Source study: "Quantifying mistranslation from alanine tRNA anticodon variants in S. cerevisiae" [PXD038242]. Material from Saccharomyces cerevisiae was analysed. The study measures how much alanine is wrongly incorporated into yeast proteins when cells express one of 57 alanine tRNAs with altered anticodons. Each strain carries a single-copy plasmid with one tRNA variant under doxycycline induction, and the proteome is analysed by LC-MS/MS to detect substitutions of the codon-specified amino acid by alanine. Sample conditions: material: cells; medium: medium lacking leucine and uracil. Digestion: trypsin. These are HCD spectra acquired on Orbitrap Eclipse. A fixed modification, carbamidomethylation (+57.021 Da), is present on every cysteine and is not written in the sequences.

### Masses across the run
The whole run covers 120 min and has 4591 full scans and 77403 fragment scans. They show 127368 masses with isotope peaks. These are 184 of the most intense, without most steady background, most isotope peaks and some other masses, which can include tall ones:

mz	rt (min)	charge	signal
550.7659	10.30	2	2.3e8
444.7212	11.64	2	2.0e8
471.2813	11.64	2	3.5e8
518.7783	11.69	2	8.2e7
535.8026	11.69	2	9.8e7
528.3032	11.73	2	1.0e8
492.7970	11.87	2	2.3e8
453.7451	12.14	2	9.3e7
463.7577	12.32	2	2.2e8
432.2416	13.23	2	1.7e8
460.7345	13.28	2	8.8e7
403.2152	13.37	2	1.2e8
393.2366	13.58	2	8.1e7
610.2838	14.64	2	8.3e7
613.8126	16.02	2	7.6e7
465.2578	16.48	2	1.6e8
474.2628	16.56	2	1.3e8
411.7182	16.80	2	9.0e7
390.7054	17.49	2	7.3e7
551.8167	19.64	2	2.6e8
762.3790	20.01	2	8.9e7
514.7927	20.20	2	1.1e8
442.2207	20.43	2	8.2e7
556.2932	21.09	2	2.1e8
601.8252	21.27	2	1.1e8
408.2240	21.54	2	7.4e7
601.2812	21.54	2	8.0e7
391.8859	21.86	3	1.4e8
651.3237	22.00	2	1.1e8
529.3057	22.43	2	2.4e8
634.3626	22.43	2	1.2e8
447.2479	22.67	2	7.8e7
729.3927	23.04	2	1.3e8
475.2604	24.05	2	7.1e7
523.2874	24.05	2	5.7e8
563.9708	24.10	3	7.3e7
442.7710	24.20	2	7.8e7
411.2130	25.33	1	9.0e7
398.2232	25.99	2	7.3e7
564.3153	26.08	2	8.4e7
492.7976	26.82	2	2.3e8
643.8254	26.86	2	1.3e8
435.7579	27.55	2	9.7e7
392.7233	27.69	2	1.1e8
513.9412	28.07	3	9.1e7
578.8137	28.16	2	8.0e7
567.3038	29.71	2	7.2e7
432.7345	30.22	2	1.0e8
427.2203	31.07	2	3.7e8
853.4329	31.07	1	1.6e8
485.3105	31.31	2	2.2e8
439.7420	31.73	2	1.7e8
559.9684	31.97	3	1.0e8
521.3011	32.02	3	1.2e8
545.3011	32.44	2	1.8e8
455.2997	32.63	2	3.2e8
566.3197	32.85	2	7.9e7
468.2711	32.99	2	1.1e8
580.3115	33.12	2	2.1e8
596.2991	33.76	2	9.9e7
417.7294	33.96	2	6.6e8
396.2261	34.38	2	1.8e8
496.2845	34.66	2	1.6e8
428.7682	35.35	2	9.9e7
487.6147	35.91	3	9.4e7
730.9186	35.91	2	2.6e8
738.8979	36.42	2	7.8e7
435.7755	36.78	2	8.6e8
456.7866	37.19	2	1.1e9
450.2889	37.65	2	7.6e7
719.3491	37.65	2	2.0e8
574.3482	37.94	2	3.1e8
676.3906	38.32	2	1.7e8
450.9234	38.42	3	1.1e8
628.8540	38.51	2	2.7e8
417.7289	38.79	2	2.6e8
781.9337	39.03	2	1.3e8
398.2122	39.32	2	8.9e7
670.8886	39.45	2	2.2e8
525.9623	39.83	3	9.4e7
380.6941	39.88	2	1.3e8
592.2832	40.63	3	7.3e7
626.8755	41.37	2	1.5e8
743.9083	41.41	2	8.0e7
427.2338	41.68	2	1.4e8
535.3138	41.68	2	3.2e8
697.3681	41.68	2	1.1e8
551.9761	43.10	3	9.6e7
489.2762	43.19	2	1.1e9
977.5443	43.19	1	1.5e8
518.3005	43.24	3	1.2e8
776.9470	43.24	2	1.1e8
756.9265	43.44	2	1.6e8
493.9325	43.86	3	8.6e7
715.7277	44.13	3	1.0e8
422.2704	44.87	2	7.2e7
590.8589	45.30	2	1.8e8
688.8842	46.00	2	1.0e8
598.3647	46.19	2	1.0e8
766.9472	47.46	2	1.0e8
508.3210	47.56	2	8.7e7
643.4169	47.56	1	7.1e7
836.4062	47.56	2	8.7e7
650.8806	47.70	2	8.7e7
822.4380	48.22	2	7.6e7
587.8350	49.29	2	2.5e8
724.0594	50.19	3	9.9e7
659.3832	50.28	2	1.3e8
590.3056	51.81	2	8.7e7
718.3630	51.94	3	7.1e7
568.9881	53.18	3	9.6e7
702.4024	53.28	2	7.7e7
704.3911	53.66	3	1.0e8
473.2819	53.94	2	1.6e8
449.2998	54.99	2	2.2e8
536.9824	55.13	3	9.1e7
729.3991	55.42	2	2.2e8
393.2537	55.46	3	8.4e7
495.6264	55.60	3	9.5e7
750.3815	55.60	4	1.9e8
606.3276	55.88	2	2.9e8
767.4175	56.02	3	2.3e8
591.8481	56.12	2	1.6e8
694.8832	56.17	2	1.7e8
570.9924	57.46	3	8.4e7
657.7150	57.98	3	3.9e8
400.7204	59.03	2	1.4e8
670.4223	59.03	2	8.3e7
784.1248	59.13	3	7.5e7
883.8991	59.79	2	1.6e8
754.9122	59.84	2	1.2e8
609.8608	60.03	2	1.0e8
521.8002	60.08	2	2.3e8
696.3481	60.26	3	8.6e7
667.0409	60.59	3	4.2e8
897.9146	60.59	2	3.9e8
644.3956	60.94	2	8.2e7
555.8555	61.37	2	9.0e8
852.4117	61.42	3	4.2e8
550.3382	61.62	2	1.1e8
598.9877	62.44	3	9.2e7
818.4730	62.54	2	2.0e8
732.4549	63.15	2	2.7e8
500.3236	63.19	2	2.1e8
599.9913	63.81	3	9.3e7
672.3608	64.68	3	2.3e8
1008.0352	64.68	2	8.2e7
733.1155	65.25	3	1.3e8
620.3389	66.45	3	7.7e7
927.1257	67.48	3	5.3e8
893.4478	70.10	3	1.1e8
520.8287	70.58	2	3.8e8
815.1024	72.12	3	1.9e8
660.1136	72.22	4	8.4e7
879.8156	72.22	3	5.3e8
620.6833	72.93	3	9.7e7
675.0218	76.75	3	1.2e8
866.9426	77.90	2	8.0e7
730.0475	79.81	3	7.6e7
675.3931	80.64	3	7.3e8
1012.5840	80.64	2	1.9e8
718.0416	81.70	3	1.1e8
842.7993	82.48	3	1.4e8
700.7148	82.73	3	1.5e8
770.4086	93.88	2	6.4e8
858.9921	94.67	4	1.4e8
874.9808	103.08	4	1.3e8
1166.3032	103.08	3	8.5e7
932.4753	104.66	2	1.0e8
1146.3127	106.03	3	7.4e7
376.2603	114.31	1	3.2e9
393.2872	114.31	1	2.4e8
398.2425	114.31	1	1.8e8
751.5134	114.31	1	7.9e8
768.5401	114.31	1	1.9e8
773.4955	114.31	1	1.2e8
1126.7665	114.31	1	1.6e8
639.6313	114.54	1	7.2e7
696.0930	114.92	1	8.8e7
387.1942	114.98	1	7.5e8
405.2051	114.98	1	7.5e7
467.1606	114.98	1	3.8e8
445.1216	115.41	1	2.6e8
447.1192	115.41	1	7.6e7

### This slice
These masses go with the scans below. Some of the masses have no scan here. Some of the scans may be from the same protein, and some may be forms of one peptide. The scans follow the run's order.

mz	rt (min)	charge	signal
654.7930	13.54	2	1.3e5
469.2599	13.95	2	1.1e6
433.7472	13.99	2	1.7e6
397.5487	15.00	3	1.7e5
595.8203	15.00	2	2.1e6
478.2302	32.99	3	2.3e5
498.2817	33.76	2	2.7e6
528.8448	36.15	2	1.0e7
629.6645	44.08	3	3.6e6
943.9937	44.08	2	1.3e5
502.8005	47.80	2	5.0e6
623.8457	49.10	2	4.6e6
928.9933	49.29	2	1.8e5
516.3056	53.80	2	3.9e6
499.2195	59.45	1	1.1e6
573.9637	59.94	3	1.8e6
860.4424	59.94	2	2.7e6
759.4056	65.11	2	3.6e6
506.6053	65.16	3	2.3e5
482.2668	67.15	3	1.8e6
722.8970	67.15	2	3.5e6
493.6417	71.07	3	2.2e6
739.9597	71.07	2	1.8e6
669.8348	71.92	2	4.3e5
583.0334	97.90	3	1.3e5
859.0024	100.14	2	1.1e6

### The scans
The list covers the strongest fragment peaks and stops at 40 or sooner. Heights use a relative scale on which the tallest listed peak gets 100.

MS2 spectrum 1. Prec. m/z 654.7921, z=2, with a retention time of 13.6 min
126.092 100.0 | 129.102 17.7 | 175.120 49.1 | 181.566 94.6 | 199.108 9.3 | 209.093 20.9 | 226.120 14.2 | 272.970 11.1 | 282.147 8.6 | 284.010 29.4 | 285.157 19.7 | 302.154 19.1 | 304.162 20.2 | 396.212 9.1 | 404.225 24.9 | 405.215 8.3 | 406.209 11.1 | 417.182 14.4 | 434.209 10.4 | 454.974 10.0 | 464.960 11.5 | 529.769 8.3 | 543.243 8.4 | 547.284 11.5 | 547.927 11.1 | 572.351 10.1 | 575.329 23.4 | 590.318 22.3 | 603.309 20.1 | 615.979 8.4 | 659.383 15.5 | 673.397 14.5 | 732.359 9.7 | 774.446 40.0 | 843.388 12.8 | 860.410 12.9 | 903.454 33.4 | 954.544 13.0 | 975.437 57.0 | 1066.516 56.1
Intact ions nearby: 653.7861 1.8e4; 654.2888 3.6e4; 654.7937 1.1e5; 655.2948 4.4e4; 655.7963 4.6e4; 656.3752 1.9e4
Rank 1: none found

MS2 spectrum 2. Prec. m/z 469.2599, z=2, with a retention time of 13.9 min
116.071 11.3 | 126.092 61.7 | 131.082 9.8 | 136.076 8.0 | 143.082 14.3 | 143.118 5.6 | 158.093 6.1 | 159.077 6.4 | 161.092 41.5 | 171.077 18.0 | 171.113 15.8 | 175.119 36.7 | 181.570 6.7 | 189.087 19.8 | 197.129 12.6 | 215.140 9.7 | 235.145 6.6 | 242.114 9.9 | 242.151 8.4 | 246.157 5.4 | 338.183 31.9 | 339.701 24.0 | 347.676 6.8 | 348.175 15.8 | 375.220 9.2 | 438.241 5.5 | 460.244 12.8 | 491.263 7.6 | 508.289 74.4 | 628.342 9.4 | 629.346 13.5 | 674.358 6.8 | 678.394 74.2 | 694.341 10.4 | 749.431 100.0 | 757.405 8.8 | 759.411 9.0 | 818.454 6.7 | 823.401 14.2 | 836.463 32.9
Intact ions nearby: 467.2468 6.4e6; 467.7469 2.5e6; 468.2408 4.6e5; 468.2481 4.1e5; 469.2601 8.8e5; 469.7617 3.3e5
Rank 1: TSAK[Acetyl]K[Acetyl]YR (0.90)
Fragment matches: 175.119 = y1 | 338.183 = y2 | 508.289 = y3 | 678.394 = y4 | 339.701 = y4++ | 749.431 = y5 | 375.220 = y5++ | 836.463 = y6 | 189.087 = b2 | 158.093 = y1-NH3 | 491.263 = y3-NH3 | 818.454 = y6-H2O | 171.077 = b2-H2O | 242.114 = b3-H2O | 161.092 = a2 | 131.082 = int(SA-CO) | 159.077 = int(SA) | 242.151 = int(AK[Acetyl]) | 126.092 = immonium K(ac)-NH3 | 136.076 = immonium Y | 143.118 = immonium K(ac)

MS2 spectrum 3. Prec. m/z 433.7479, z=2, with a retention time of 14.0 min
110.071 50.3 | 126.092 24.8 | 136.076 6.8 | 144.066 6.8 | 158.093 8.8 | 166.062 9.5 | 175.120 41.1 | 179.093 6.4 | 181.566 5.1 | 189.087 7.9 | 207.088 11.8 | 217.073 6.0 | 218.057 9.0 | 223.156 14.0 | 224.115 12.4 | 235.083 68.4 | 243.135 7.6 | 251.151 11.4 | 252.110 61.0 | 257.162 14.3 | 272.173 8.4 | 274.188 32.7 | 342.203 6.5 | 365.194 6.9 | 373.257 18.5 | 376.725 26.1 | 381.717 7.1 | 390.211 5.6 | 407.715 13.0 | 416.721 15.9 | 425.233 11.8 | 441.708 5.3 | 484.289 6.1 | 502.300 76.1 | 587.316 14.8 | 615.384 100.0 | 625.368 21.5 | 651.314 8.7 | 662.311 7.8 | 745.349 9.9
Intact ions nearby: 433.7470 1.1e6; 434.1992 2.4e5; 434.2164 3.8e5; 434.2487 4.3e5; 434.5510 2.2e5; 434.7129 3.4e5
Rank 1: NHIEVVR (0.99)
Fragment matches: 175.120 = y1 | 274.188 = y2 | 373.257 = y3 | 502.300 = y4 | 615.384 = y5 | 376.725 = y6++ | 252.110 = b2 | 365.194 = b3 | 158.093 = y1-NH3 | 257.162 = y2-NH3 | 484.289 = y4-H2O | 235.083 = b2-NH3 | 224.115 = a2 | 425.233 = parent-NH3++ | 223.156 = int(HI-CO) | 243.135 = int(IE) | 251.151 = int(HI) | 342.203 = int(IEV) | 110.071 = immonium H

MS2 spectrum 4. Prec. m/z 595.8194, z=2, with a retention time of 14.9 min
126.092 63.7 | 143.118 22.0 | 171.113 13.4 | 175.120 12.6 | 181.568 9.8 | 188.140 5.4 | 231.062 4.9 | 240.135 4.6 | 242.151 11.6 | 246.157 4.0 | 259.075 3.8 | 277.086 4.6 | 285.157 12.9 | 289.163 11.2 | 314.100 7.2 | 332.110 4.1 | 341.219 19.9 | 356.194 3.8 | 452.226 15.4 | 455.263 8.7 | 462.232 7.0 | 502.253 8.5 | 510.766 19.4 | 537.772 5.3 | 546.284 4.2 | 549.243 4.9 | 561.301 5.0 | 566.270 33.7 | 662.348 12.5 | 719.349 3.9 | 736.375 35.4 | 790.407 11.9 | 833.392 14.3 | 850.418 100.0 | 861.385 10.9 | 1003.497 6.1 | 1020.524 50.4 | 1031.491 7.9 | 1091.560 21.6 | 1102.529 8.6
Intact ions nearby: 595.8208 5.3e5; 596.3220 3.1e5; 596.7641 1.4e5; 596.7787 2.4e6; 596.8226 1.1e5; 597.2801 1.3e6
Rank 1: VAK[Acetyl]NK[Acetyl]NYNR (0.90)
Fragment matches: 175.120 = y1 | 289.163 = y2 | 452.226 = y3 | 566.270 = y4 | 736.375 = y5 | 850.418 = y6 | 1020.524 = y7 | 510.766 = y7++ | 1091.560 = y8 | 546.284 = y8++ | 171.113 = b2 | 341.219 = b3 | 455.263 = b4 | 549.243 = y4-NH3 | 719.349 = y5-NH3 | 833.392 = y6-NH3 | 1003.497 = y7-NH3 | 502.253 = y7-NH3++ | 537.772 = y8-NH3++ | 143.118 = a2 | 242.151 = int(AK[Acetyl]) | 285.157 = int(K[Acetyl]N) | 356.194 = int(AK[Acetyl]N) | 126.092 = immonium K(ac)-NH3

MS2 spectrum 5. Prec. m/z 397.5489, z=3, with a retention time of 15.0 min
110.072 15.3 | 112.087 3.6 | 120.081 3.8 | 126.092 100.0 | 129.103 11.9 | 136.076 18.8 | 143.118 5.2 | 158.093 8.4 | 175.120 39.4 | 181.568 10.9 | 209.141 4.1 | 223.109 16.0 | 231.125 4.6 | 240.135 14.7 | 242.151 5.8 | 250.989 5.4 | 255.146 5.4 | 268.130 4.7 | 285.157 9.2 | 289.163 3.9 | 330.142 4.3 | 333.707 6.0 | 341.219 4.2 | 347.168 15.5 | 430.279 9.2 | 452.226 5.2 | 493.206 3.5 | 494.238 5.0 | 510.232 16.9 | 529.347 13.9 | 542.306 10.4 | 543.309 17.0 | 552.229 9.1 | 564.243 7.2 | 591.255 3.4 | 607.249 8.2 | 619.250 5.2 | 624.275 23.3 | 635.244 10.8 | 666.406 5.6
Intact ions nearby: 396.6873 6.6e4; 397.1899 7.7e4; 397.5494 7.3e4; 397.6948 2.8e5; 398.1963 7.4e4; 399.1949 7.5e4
The same neutral mass as scan 4, in a different charge state and at about the same time. The peaks in common include scan 4's b3, y1, y2 and y3.
Rank 1: VAK[Acetyl]NK[Acetyl]NYNR (0.70)
Fragment matches: 175.120 = y1 | 289.163 = y2 | 452.226 = y3 | 341.219 = b3 | 158.093 = y1-NH3 | 143.118 = a2 | 112.087 = immonium R-NH3 | 126.092 = immonium K(ac)-NH3 | 136.076 = immonium Y

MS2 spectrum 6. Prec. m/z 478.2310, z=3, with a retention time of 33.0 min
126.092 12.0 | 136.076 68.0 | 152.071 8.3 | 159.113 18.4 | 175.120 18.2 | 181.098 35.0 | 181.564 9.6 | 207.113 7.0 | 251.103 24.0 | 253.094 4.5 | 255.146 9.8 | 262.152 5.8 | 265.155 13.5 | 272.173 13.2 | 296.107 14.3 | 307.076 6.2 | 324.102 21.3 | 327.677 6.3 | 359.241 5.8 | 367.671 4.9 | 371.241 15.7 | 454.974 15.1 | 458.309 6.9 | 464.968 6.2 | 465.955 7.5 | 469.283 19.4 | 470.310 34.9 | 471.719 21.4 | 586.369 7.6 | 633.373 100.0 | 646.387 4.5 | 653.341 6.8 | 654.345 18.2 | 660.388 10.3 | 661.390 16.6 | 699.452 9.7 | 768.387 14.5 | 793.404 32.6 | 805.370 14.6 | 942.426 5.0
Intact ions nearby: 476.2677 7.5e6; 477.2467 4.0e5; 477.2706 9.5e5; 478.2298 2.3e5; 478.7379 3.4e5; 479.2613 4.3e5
Rank 1: DYLVHDEGEISR (0.90)
Fragment matches: 175.120 = y1 | 262.152 = y2 | 805.370 = y7 | 942.426 = y8 | 471.719 = y8++ | 251.103 = a2 | 136.076 = immonium Y
Another precursor seems to contribute: YCYVVPR, 2+, precursor 478.74. Ions: 272.173 = y2 | 324.102 = b2 | 371.241 = y3 | 470.310 = y4 | 633.373 = y5 | 793.404 = y6

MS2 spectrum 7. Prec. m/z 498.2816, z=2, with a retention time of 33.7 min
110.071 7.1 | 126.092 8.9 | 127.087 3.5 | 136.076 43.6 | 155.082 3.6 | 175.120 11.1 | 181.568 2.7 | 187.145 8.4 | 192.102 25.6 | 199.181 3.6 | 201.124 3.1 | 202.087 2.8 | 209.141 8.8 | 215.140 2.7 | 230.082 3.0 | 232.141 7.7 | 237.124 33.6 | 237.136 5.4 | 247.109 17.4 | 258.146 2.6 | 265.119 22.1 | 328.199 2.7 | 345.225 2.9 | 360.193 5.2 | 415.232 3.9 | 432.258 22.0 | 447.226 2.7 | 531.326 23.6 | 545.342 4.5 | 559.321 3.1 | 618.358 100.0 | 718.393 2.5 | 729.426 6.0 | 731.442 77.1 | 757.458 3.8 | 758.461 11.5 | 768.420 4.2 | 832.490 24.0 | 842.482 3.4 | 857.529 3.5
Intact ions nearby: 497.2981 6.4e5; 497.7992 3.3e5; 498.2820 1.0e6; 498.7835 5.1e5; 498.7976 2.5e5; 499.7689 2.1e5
Rank 1: YTISVSK[Acetyl]R (0.99)
Fragment matches: 175.120 = y1 | 345.225 = y2 | 432.258 = y3 | 531.326 = y4 | 618.358 = y5 | 731.442 = y6 | 832.490 = y7 | 265.119 = b2 | 328.199 = y2-NH3 | 415.232 = y3-NH3 | 247.109 = b2-H2O | 360.193 = b3-H2O | 447.226 = b4-H2O | 237.124 = a2 | 187.145 = int(TI-CO) | 201.124 = int(IS) | 215.140 = int(TI) | 258.146 = int(SK[Acetyl]) | 126.092 = immonium K(ac)-NH3 | 136.076 = immonium Y

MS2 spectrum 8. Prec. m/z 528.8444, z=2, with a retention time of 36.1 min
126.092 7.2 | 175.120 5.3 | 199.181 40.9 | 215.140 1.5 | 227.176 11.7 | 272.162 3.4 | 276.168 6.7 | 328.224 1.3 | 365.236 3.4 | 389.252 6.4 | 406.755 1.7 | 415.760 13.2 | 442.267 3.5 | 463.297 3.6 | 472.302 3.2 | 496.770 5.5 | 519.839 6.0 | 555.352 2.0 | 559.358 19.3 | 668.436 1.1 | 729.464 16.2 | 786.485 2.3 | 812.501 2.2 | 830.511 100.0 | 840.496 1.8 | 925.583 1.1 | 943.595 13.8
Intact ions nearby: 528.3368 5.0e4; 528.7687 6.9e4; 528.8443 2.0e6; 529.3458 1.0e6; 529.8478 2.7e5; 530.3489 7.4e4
Rank 1: IITK[Acetyl]K[Acetyl]ITR (0.90)
Fragment matches: 175.120 = y1 | 276.168 = y2 | 389.252 = y3 | 559.358 = y4 | 729.464 = y5 | 365.236 = y5++ | 830.511 = y6 | 415.760 = y6++ | 943.595 = y7 | 472.302 = y7++ | 227.176 = b2 | 328.224 = b3 | 668.436 = b5 | 812.501 = y6-H2O | 406.755 = y6-H2O++ | 925.583 = y7-H2O | 463.297 = y7-H2O++ | 199.181 = a2 | 519.839 = parent-H2O++ | 215.140 = int(IT) | 272.162 = int(TK[Acetyl]) | 442.267 = int(TK[Acetyl]K[Acetyl]) | 555.352 = int(ITK[Acetyl]K[Acetyl]) | 126.092 = immonium K(ac)-NH3

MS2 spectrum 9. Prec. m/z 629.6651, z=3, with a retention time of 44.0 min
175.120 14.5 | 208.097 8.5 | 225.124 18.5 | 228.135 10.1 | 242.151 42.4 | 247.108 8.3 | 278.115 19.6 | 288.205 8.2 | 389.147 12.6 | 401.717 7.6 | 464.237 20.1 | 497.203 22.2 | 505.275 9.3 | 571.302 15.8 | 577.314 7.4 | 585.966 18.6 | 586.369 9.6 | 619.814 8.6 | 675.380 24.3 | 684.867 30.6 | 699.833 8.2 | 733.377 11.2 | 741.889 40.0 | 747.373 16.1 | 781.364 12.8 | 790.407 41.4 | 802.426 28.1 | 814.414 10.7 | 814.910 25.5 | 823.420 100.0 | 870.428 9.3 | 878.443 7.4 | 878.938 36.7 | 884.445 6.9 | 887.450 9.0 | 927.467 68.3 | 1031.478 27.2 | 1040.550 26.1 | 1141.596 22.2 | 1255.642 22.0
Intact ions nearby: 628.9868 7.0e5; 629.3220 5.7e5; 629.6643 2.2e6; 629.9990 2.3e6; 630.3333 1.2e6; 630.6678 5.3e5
Rank 1: IQYNLNTLHDK[Acetyl]TTQR (0.99)
Fragment matches: 175.120 = y1 | 505.275 = y4 | 675.380 = y5 | 790.407 = y6 | 927.467 = y7 | 464.237 = y7++ | 1040.550 = y8 | 1141.596 = y9 | 571.302 = y9++ | 1255.642 = y10 | 684.867 = y11++ | 741.889 = y12++ | 823.420 = y13++ | 887.450 = y14++ | 242.151 = b2 | 619.814 = y10-NH3++ | 814.414 = y13-H2O++ | 814.910 = y13-NH3++ | 878.443 = y14-H2O++ | 878.938 = y14-NH3++ | 225.124 = b2-NH3 | 733.377 = b12-H2O++ | 228.135 = int(NL) | 278.115 = int(YN)

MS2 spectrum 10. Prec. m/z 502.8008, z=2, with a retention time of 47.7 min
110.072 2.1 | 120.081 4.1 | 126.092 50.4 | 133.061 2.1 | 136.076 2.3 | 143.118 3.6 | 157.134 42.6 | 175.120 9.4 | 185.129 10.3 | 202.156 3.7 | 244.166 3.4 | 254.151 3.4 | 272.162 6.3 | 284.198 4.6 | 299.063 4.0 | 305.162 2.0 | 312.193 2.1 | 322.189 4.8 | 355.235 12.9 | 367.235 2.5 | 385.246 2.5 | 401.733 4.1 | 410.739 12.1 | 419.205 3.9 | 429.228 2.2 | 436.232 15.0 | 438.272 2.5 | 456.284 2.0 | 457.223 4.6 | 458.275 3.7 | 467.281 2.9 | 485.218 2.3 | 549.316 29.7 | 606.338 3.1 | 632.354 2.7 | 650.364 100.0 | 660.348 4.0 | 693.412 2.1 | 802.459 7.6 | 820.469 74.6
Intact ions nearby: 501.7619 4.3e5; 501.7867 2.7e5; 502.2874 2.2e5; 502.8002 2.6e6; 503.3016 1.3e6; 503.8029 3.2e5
Rank 1: ALK[Acetyl]TINFR (0.99)
Fragment matches: 175.120 = y1 | 322.189 = y2 | 436.232 = y3 | 549.316 = y4 | 650.364 = y5 | 820.469 = y6 | 410.739 = y6++ | 467.281 = y7++ | 185.129 = b2 | 355.235 = b3 | 456.284 = b4 | 305.162 = y2-NH3 | 419.205 = y3-NH3 | 632.354 = y5-H2O | 802.459 = y6-H2O | 401.733 = y6-H2O++ | 458.275 = y7-H2O++ | 438.272 = b4-H2O | 157.134 = a2 | 244.166 = int(K[Acetyl]T-CO) | 254.151 = int(K[Acetyl]T-H2O) | 272.162 = int(K[Acetyl]T) | 284.198 = int(LK[Acetyl]) | 367.235 = int(LK[Acetyl]T-H2O) | 385.246 = int(LK[Acetyl]T) | 120.081 = immonium F | 126.092 = immonium K(ac)-NH3 | 143.118 = immonium K(ac)

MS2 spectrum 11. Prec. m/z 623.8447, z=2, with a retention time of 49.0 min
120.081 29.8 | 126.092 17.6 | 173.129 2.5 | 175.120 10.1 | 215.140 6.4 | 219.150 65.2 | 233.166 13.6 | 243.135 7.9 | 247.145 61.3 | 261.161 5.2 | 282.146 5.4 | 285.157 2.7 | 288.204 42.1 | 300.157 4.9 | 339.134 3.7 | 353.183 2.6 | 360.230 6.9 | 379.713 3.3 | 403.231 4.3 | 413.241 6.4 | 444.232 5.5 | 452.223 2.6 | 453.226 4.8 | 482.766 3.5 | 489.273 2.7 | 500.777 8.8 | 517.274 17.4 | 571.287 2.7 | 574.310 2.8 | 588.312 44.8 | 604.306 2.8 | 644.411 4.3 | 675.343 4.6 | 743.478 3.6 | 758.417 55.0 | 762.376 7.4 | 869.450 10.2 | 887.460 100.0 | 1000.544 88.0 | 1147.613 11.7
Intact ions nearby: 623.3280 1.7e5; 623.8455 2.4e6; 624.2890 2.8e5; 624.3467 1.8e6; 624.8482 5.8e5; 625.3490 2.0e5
Rank 1: VFIEK[Acetyl]ANDLR (0.99)
Fragment matches: 175.120 = y1 | 288.204 = y2 | 403.231 = y3 | 517.274 = y4 | 588.312 = y5 | 758.417 = y6 | 379.713 = y6++ | 887.460 = y7 | 444.232 = y7++ | 1000.544 = y8 | 500.777 = y8++ | 1147.613 = y9 | 574.310 = y9++ | 247.145 = b2 | 360.230 = b3 | 489.273 = b4 | 571.287 = y5-NH3 | 869.450 = y7-H2O | 219.150 = a2 | 215.140 = int(IE-CO) | 233.166 = int(FI-CO) | 243.135 = int(IE) | 261.161 = int(FI) | 282.146 = int(EK[Acetyl]-H2O) | 300.157 = int(EK[Acetyl]) | 413.241 = int(IEK[Acetyl]) | 120.081 = immonium F | 126.092 = immonium K(ac)-NH3

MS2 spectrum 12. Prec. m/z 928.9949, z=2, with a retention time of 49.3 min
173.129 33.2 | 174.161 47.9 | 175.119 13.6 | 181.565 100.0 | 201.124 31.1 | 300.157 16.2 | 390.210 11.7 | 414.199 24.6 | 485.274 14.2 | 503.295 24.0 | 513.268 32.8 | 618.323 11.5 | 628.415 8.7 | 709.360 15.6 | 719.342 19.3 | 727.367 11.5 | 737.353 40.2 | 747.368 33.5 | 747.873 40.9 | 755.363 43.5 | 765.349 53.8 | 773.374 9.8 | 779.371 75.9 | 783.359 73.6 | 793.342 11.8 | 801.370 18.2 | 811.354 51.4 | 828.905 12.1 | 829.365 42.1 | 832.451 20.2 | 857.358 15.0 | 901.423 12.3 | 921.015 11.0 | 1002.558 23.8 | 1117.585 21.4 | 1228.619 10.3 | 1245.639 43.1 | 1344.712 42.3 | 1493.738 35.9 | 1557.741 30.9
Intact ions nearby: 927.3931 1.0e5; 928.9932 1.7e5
Rank 1: K[Acetyl]ENVVQDK[Acetyl]TIDINTR (0.90)
Fragment matches: 175.119 = y1 | 390.210 = y3 | 503.295 = y4 | 618.323 = y5 | 832.451 = y7 | 1002.558 = y8 | 1117.585 = y9 | 1245.639 = y10 | 1344.712 = y11 | 300.157 = b2 | 414.199 = b3 | 513.268 = b4 | 1228.619 = y10-NH3 | 485.274 = a4

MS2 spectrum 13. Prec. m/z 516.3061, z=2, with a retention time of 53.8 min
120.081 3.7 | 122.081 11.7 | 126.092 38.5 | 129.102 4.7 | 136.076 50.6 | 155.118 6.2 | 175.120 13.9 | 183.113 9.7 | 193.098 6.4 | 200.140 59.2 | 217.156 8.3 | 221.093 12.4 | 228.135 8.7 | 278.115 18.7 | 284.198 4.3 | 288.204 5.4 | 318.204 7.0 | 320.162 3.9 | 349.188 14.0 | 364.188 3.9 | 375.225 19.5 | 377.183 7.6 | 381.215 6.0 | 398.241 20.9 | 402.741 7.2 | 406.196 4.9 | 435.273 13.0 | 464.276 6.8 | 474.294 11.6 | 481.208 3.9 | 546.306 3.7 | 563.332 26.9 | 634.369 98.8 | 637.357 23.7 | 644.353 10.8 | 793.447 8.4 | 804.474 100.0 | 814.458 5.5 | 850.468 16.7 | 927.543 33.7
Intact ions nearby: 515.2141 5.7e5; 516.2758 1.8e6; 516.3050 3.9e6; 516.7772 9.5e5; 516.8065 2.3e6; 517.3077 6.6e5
Rank 1: NLK[Acetyl]AQFLR (0.99)
Fragment matches: 175.120 = y1 | 288.204 = y2 | 435.273 = y3 | 563.332 = y4 | 634.369 = y5 | 804.474 = y6 | 402.741 = y6++ | 228.135 = b2 | 398.241 = b3 | 546.306 = y4-NH3 | 381.215 = b3-NH3 | 200.140 = a2 | 284.198 = int(LK[Acetyl]) | 120.081 = immonium F | 126.092 = immonium K(ac)-NH3

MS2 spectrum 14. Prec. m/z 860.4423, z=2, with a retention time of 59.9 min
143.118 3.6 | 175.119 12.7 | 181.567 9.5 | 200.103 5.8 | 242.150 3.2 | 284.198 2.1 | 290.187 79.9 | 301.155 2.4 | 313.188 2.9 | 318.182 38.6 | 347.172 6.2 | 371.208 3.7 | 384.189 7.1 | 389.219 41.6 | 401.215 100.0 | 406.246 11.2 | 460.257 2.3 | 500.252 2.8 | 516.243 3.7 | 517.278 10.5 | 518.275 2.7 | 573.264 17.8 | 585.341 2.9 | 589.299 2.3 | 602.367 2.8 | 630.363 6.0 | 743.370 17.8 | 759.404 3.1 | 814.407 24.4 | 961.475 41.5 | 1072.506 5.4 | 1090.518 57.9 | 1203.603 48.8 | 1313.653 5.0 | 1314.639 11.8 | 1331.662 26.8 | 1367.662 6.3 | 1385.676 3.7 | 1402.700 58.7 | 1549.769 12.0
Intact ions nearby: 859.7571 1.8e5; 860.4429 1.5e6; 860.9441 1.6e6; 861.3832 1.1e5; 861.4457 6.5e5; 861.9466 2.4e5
Rank 1: K[Acetyl]FAQLEFAK[Acetyl]GDPER (0.90)
Fragment matches: 175.119 = y1 | 401.215 = y3 | 516.243 = y4 | 573.264 = y5 | 743.370 = y6 | 814.407 = y7 | 961.475 = y8 | 1090.518 = y9 | 1203.603 = y10 | 1331.662 = y11 | 1402.700 = y12 | 1549.769 = y13 | 318.182 = b2 | 389.219 = b3 | 517.278 = b4 | 630.363 = b5 | 759.404 = b6 | 384.189 = y3-NH3 | 1072.506 = y9-H2O | 1313.653 = y11-H2O | 1314.639 = y11-NH3 | 1385.676 = y12-NH3 | 301.155 = b2-NH3 | 371.208 = b3-H2O | 500.252 = b4-NH3 | 143.118 = a1 | 290.187 = a2 | 602.367 = a5 | 200.103 = int(AQ) | 242.150 = int(QL) | 313.188 = int(AQL) | 347.172 = int(FAQ) | 460.257 = int(FAQL)

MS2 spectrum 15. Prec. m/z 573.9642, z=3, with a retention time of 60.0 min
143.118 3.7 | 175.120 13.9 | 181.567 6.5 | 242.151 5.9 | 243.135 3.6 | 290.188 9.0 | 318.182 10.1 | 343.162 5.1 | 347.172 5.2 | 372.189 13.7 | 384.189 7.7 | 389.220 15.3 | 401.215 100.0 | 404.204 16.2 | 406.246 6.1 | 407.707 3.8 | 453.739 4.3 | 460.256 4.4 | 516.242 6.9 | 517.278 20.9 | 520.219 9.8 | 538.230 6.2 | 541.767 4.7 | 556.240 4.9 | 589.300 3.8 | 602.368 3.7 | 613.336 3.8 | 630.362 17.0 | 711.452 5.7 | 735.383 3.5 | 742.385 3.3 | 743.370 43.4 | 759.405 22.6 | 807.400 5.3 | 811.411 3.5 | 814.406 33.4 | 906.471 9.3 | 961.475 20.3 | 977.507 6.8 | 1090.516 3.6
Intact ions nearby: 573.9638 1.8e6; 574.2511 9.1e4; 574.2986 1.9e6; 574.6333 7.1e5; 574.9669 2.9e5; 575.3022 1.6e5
The same neutral mass as scan 14, at another charge and at about the same time. Recurring here: scan 14's b6, y1, y3, y4, y6, y7, y8 and y9.
Rank 1: K[Acetyl]FAQLEFAK[Acetyl]GDPER (0.70); alternatively [Acetyl]-KFAQLEFAK[Acetyl]GDPER (0.10)
Same sequence; the site is what is uncertain.
Fragment matches, taking the likeliest candidate: 175.120 = y1 | 401.215 = y3 | 516.242 = y4 | 743.370 = y6 | 372.189 = y6++ | 814.406 = y7 | 407.707 = y7++ | 961.475 = y8 | 1090.516 = y9 | 318.182 = b2 | 389.220 = b3 | 517.278 = b4 | 630.362 = b5 | 759.405 = b6 | 906.471 = b7 | 453.739 = b7++ | 977.507 = b8 | 384.189 = y3-NH3 | 556.240 = y5-NH3 | 613.336 = b5-NH3 | 742.385 = b6-NH3 | 143.118 = a1 | 290.188 = a2 | 602.368 = a5 | 242.151 = int(QL) | 243.135 = int(LE) | 343.162 = int(K[Acetyl]GD) | 347.172 = int(FAQ) | 460.256 = int(FAQL)

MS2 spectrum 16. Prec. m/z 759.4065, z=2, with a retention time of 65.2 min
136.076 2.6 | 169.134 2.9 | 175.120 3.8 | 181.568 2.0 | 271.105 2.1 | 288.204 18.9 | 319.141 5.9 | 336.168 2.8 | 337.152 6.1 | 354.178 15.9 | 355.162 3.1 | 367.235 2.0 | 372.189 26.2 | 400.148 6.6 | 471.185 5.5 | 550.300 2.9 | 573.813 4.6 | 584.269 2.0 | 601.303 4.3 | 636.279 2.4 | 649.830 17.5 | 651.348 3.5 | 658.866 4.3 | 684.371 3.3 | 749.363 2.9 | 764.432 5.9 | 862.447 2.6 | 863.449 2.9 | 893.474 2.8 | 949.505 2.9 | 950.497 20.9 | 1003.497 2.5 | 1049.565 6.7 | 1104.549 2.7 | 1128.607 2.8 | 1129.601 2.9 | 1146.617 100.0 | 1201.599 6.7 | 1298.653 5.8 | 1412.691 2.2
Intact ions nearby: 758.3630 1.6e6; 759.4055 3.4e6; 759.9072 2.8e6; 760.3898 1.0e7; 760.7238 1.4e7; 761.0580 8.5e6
Rank 1: NSK[Acetyl]PVGELTFDLR (0.99)
Fragment matches: 175.120 = y1 | 288.204 = y2 | 550.300 = y4 | 651.348 = y5 | 764.432 = y6 | 893.474 = y7 | 950.497 = y8 | 1049.565 = y9 | 1146.617 = y10 | 573.813 = y10++ | 658.866 = y11++ | 372.189 = b3 | 1128.607 = y10-H2O | 1129.601 = y10-NH3 | 354.178 = b3-H2O | 355.162 = b3-NH3 | 367.235 = int(K[Acetyl]PV)

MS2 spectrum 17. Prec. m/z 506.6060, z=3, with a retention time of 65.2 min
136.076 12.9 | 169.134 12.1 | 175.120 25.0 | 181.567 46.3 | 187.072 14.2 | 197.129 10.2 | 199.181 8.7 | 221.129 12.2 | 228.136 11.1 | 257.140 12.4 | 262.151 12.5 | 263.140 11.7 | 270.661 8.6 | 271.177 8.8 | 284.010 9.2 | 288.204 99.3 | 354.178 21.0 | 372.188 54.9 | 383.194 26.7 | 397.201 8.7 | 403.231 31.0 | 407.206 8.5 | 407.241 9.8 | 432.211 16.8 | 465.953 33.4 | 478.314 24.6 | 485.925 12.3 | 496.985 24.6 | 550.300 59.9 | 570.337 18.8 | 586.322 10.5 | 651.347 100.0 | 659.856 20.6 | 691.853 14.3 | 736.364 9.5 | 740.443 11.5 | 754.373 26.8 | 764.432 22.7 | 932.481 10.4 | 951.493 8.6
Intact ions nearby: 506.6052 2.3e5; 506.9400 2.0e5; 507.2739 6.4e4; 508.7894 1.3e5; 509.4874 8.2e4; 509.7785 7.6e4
The same neutral mass as scan 16, at another charge and at about the same time. Shared peaks include that scan's b3, y1, y2, y4, y5 and y6.
Rank 1: NSK[Acetyl]PVGELTFDLR (0.95); alternatively [Acetyl]-NSKPVGELTFDLR (0.05)
Same sequence; the site is what is uncertain.
Fragment matches, taking the likeliest candidate: 175.120 = y1 | 288.204 = y2 | 403.231 = y3 | 550.300 = y4 | 651.347 = y5 | 764.432 = y6 | 372.188 = b3 | 754.373 = b7 | 271.177 = y2-NH3 | 932.481 = y8-H2O | 354.178 = b3-H2O | 736.364 = b7-H2O | 169.134 = int(PV-CO) | 187.072 = int(GE) | 197.129 = int(PV) | 383.194 = int(PVGE)

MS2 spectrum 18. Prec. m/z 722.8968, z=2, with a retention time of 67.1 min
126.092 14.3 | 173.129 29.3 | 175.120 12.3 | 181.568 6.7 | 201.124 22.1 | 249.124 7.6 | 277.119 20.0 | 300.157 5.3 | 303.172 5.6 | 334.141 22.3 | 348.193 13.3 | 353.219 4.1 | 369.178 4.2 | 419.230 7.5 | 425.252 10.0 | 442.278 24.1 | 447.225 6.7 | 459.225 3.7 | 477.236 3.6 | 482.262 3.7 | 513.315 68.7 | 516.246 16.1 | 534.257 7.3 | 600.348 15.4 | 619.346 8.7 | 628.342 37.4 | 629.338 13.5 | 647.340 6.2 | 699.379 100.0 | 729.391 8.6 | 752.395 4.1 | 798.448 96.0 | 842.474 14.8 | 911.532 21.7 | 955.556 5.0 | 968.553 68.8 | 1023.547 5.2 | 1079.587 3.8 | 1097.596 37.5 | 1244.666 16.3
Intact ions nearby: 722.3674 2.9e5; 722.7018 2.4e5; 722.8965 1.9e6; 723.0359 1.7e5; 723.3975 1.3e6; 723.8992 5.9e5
Rank 1: SLFEGLVADAPK[Acetyl]R (0.99)
Fragment matches: 175.120 = y1 | 442.278 = y3 | 513.315 = y4 | 628.342 = y5 | 699.379 = y6 | 798.448 = y7 | 911.532 = y8 | 968.553 = y9 | 1097.596 = y10 | 1244.666 = y11 | 201.124 = b2 | 348.193 = b3 | 477.236 = b4 | 534.257 = b5 | 647.340 = b6 | 425.252 = y3-NH3 | 1079.587 = y10-H2O | 459.225 = b4-H2O | 516.246 = b5-H2O | 173.129 = a2 | 619.346 = a6 | 249.124 = int(FE-CO) | 277.119 = int(FE) | 300.157 = int(EGL) | 334.141 = int(FEG) | 447.225 = int(LFEG) | 126.092 = immonium K(ac)-NH3

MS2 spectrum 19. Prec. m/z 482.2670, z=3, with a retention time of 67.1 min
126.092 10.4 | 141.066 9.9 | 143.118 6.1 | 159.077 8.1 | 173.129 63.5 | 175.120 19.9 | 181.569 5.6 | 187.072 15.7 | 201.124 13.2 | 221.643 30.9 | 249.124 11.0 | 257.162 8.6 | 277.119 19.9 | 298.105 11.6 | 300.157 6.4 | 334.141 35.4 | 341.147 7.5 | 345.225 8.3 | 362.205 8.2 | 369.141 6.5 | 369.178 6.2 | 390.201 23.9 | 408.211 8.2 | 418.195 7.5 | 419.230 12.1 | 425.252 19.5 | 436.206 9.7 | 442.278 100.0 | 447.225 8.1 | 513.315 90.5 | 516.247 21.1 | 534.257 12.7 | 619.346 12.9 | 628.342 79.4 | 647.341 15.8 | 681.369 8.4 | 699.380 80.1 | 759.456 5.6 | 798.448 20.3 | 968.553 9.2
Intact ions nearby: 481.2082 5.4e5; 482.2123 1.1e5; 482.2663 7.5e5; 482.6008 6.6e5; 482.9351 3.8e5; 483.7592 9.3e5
The same neutral mass as scan 18, in a different charge state and at about the same time. The peaks in common include scan 18's b6, y1, y3, y4, y5, y6, y7 and y9.
Rank 1: SLFEGLVADAPK[Acetyl]R (0.99)
Fragment matches: 175.120 = y1 | 345.225 = y2 | 442.278 = y3 | 221.643 = y3++ | 513.315 = y4 | 257.162 = y4++ | 628.342 = y5 | 699.380 = y6 | 798.448 = y7 | 968.553 = y9 | 201.124 = b2 | 534.257 = b5 | 647.341 = b6 | 425.252 = y3-NH3 | 681.369 = y6-H2O | 516.247 = b5-H2O | 173.129 = a2 | 619.346 = a6 | 159.077 = int(EG-CO) | 187.072 = int(EG) | 249.124 = int(FE-CO) | 277.119 = int(FE) | 300.157 = int(EGL) | 334.141 = int(FEG) | 390.201 = int(LFE) | 447.225 = int(LFEG) | 126.092 = immonium K(ac)-NH3 | 143.118 = immonium K(ac)

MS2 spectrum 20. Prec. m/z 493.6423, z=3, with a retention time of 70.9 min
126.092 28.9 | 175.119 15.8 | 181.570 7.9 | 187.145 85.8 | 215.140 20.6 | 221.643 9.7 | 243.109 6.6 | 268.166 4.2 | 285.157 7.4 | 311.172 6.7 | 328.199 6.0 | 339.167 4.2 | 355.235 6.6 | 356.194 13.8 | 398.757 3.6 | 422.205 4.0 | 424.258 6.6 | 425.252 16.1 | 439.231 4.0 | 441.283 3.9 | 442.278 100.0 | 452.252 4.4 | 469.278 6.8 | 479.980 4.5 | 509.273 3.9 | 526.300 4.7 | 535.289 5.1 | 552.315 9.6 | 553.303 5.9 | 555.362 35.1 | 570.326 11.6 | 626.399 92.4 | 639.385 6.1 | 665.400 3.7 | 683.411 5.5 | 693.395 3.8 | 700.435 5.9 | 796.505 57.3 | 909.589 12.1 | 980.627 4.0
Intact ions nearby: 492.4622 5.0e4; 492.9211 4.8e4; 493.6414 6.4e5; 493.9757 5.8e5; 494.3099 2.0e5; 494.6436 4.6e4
Rank 1: TILGNALK[Acetyl]ALPK[Acetyl]R (0.90)
Fragment matches: 175.119 = y1 | 442.278 = y3 | 221.643 = y3++ | 555.362 = y4 | 626.399 = y5 | 796.505 = y6 | 398.757 = y6++ | 909.589 = y7 | 980.627 = y8 | 215.140 = b2 | 570.326 = b6 | 683.411 = b7 | 328.199 = y2-NH3 | 425.252 = y3-NH3 | 552.315 = b6-H2O | 553.303 = b6-NH3 | 665.400 = b7-H2O | 187.145 = a2 | 243.109 = int(GNA) | 268.166 = int(PK[Acetyl]) | 285.157 = int(LGN) | 355.235 = int(ALK[Acetyl]) | 356.194 = int(LGNA) | 469.278 = int(NALK[Acetyl]) | 126.092 = immonium K(ac)-NH3

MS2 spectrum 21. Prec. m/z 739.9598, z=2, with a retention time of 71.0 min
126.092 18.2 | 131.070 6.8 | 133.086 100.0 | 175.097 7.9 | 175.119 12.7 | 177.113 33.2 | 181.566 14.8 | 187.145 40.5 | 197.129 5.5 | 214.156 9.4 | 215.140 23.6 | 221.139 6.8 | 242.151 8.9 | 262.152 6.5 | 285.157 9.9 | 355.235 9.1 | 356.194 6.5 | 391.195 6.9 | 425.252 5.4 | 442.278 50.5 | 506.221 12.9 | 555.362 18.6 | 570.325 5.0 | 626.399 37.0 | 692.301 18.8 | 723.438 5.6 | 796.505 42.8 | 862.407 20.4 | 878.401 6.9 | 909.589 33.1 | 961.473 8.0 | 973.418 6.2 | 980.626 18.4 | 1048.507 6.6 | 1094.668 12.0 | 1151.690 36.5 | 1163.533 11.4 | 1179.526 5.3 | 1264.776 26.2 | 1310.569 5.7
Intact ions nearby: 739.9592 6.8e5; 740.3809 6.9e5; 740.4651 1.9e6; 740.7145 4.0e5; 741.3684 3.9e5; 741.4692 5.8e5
Same neutral mass as scan 20, in a different charge state and at about the same time. The peaks in common include scan 20's b6, y1, y3, y4, y5, y6, y7 and y8.
Rank 1: TILGNALK[Acetyl]ALPK[Acetyl]R (0.90)
Fragment matches: 175.119 = y1 | 442.278 = y3 | 555.362 = y4 | 626.399 = y5 | 796.505 = y6 | 909.589 = y7 | 980.626 = y8 | 1094.668 = y9 | 1151.690 = y10 | 1264.776 = y11 | 215.140 = b2 | 570.325 = b6 | 425.252 = y3-NH3 | 197.129 = b2-H2O | 187.145 = a2 | 214.156 = int(K[Acetyl]A-CO) | 242.151 = int(K[Acetyl]A) | 285.157 = int(LGN) | 355.235 = int(ALK[Acetyl]) | 356.194 = int(LGNA) | 126.092 = immonium K(ac)-NH3

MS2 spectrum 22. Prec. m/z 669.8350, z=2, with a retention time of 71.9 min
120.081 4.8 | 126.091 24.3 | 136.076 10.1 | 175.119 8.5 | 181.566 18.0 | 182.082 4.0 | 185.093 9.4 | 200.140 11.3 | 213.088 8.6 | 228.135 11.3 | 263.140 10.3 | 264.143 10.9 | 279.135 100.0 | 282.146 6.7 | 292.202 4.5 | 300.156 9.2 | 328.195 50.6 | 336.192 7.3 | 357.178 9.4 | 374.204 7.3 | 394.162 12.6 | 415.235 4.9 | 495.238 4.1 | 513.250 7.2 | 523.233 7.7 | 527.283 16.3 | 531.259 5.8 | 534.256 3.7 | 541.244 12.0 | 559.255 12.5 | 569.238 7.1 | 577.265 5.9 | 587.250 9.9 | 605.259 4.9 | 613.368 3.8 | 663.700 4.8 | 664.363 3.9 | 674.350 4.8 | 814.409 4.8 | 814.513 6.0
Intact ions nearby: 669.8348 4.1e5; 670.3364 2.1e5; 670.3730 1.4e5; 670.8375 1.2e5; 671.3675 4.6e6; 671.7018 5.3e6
Rank 1: NLEK[Acetyl]FGTIDPY (0.99)
Fragment matches: 182.082 = y1 | 279.135 = y2 | 394.162 = y3 | 228.135 = b2 | 357.178 = b3 | 527.283 = b4 | 674.350 = b5 | 814.409 = b7-H2O | 200.140 = a2 | 185.093 = int(DP-CO) | 213.088 = int(DP) | 282.146 = int(EK[Acetyl]-H2O) | 300.156 = int(EK[Acetyl]) | 120.081 = immonium F | 126.091 = immonium K(ac)-NH3 | 136.076 = immonium Y

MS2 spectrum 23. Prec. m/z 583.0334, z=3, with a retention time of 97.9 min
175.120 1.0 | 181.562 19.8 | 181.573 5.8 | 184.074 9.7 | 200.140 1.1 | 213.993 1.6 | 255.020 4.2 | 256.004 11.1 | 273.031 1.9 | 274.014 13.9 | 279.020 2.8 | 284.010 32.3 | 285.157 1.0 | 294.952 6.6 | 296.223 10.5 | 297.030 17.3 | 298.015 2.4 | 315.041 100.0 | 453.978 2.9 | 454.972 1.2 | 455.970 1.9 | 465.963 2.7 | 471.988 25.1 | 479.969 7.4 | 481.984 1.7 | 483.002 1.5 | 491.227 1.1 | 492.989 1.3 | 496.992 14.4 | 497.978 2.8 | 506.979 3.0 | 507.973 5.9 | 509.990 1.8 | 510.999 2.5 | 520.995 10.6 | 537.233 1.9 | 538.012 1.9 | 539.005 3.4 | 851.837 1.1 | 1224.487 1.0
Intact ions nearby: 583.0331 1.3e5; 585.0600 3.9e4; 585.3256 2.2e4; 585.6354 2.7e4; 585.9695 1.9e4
Rank 1: no peptide assigned

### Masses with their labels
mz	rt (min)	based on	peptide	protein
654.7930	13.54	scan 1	unassigned	-
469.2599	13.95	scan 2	TSAK[Acetyl]K[Acetyl]YR	TCB1
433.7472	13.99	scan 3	NHIEVVR	RRP5
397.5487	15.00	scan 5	VAK[Acetyl]NK[Acetyl]NYNR (uncertain)	TCB1, if the peptide is right
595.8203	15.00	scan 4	VAK[Acetyl]NK[Acetyl]NYNR	TCB1
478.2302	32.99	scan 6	DYLVHDEGEISR	MRPS17
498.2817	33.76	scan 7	YTISVSK[Acetyl]R	TCB1
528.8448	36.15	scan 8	IITK[Acetyl]K[Acetyl]ITR	RRP5
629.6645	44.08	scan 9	IQYNLNTLHDK[Acetyl]TTQR	TCB1
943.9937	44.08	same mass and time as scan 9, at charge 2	IQYNLNTLHDK[Acetyl]TTQR	TCB1
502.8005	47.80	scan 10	ALK[Acetyl]TINFR	RRP5
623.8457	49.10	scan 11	VFIEK[Acetyl]ANDLR	TCB1
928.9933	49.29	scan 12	K[Acetyl]ENVVQDK[Acetyl]TIDINTR	RRP5
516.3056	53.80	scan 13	NLK[Acetyl]AQFLR	TCB1
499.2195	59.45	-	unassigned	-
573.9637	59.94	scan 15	K[Acetyl]FAQLEFAK[Acetyl]GDPER (uncertain)	RRP5, if the peptide is right
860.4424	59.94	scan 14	K[Acetyl]FAQLEFAK[Acetyl]GDPER	RRP5
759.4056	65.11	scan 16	NSK[Acetyl]PVGELTFDLR	TCB1 (or a close relative)
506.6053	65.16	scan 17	NSK[Acetyl]PVGELTFDLR (site uncertain)	TCB1 (or a close relative)
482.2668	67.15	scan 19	SLFEGLVADAPK[Acetyl]R	RRP5
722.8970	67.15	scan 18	SLFEGLVADAPK[Acetyl]R	RRP5
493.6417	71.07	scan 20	TILGNALK[Acetyl]ALPK[Acetyl]R	RRP5
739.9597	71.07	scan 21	TILGNALK[Acetyl]ALPK[Acetyl]R	RRP5
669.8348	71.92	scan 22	NLEK[Acetyl]FGTIDPY	TCB1
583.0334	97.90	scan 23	unassigned	-
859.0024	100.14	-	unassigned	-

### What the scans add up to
- Scans 2, 4, 7, 9, 11, 13, 16, 17 and 22: 8 peptides of Tricalbin-1 (TCB1, Q12466). These scans cover residues 147-153, 470-505, 662-682, 924-932 and 1119-1126 of its 1186 residues. 1 of the peptides could also come from a close relative. Scan 5 may belong here too.
- Scans 3, 8, 10, 12, 14, 18, 19, 20 and 21: 7 peptides of rRNA biogenesis protein RRP5 (RRP5, Q05022). These scans cover residues 1442-1456, 1501-1508, 1603-1636, 1639-1651 and 1678-1685 of its 1729 residues. Scan 15 may belong here too.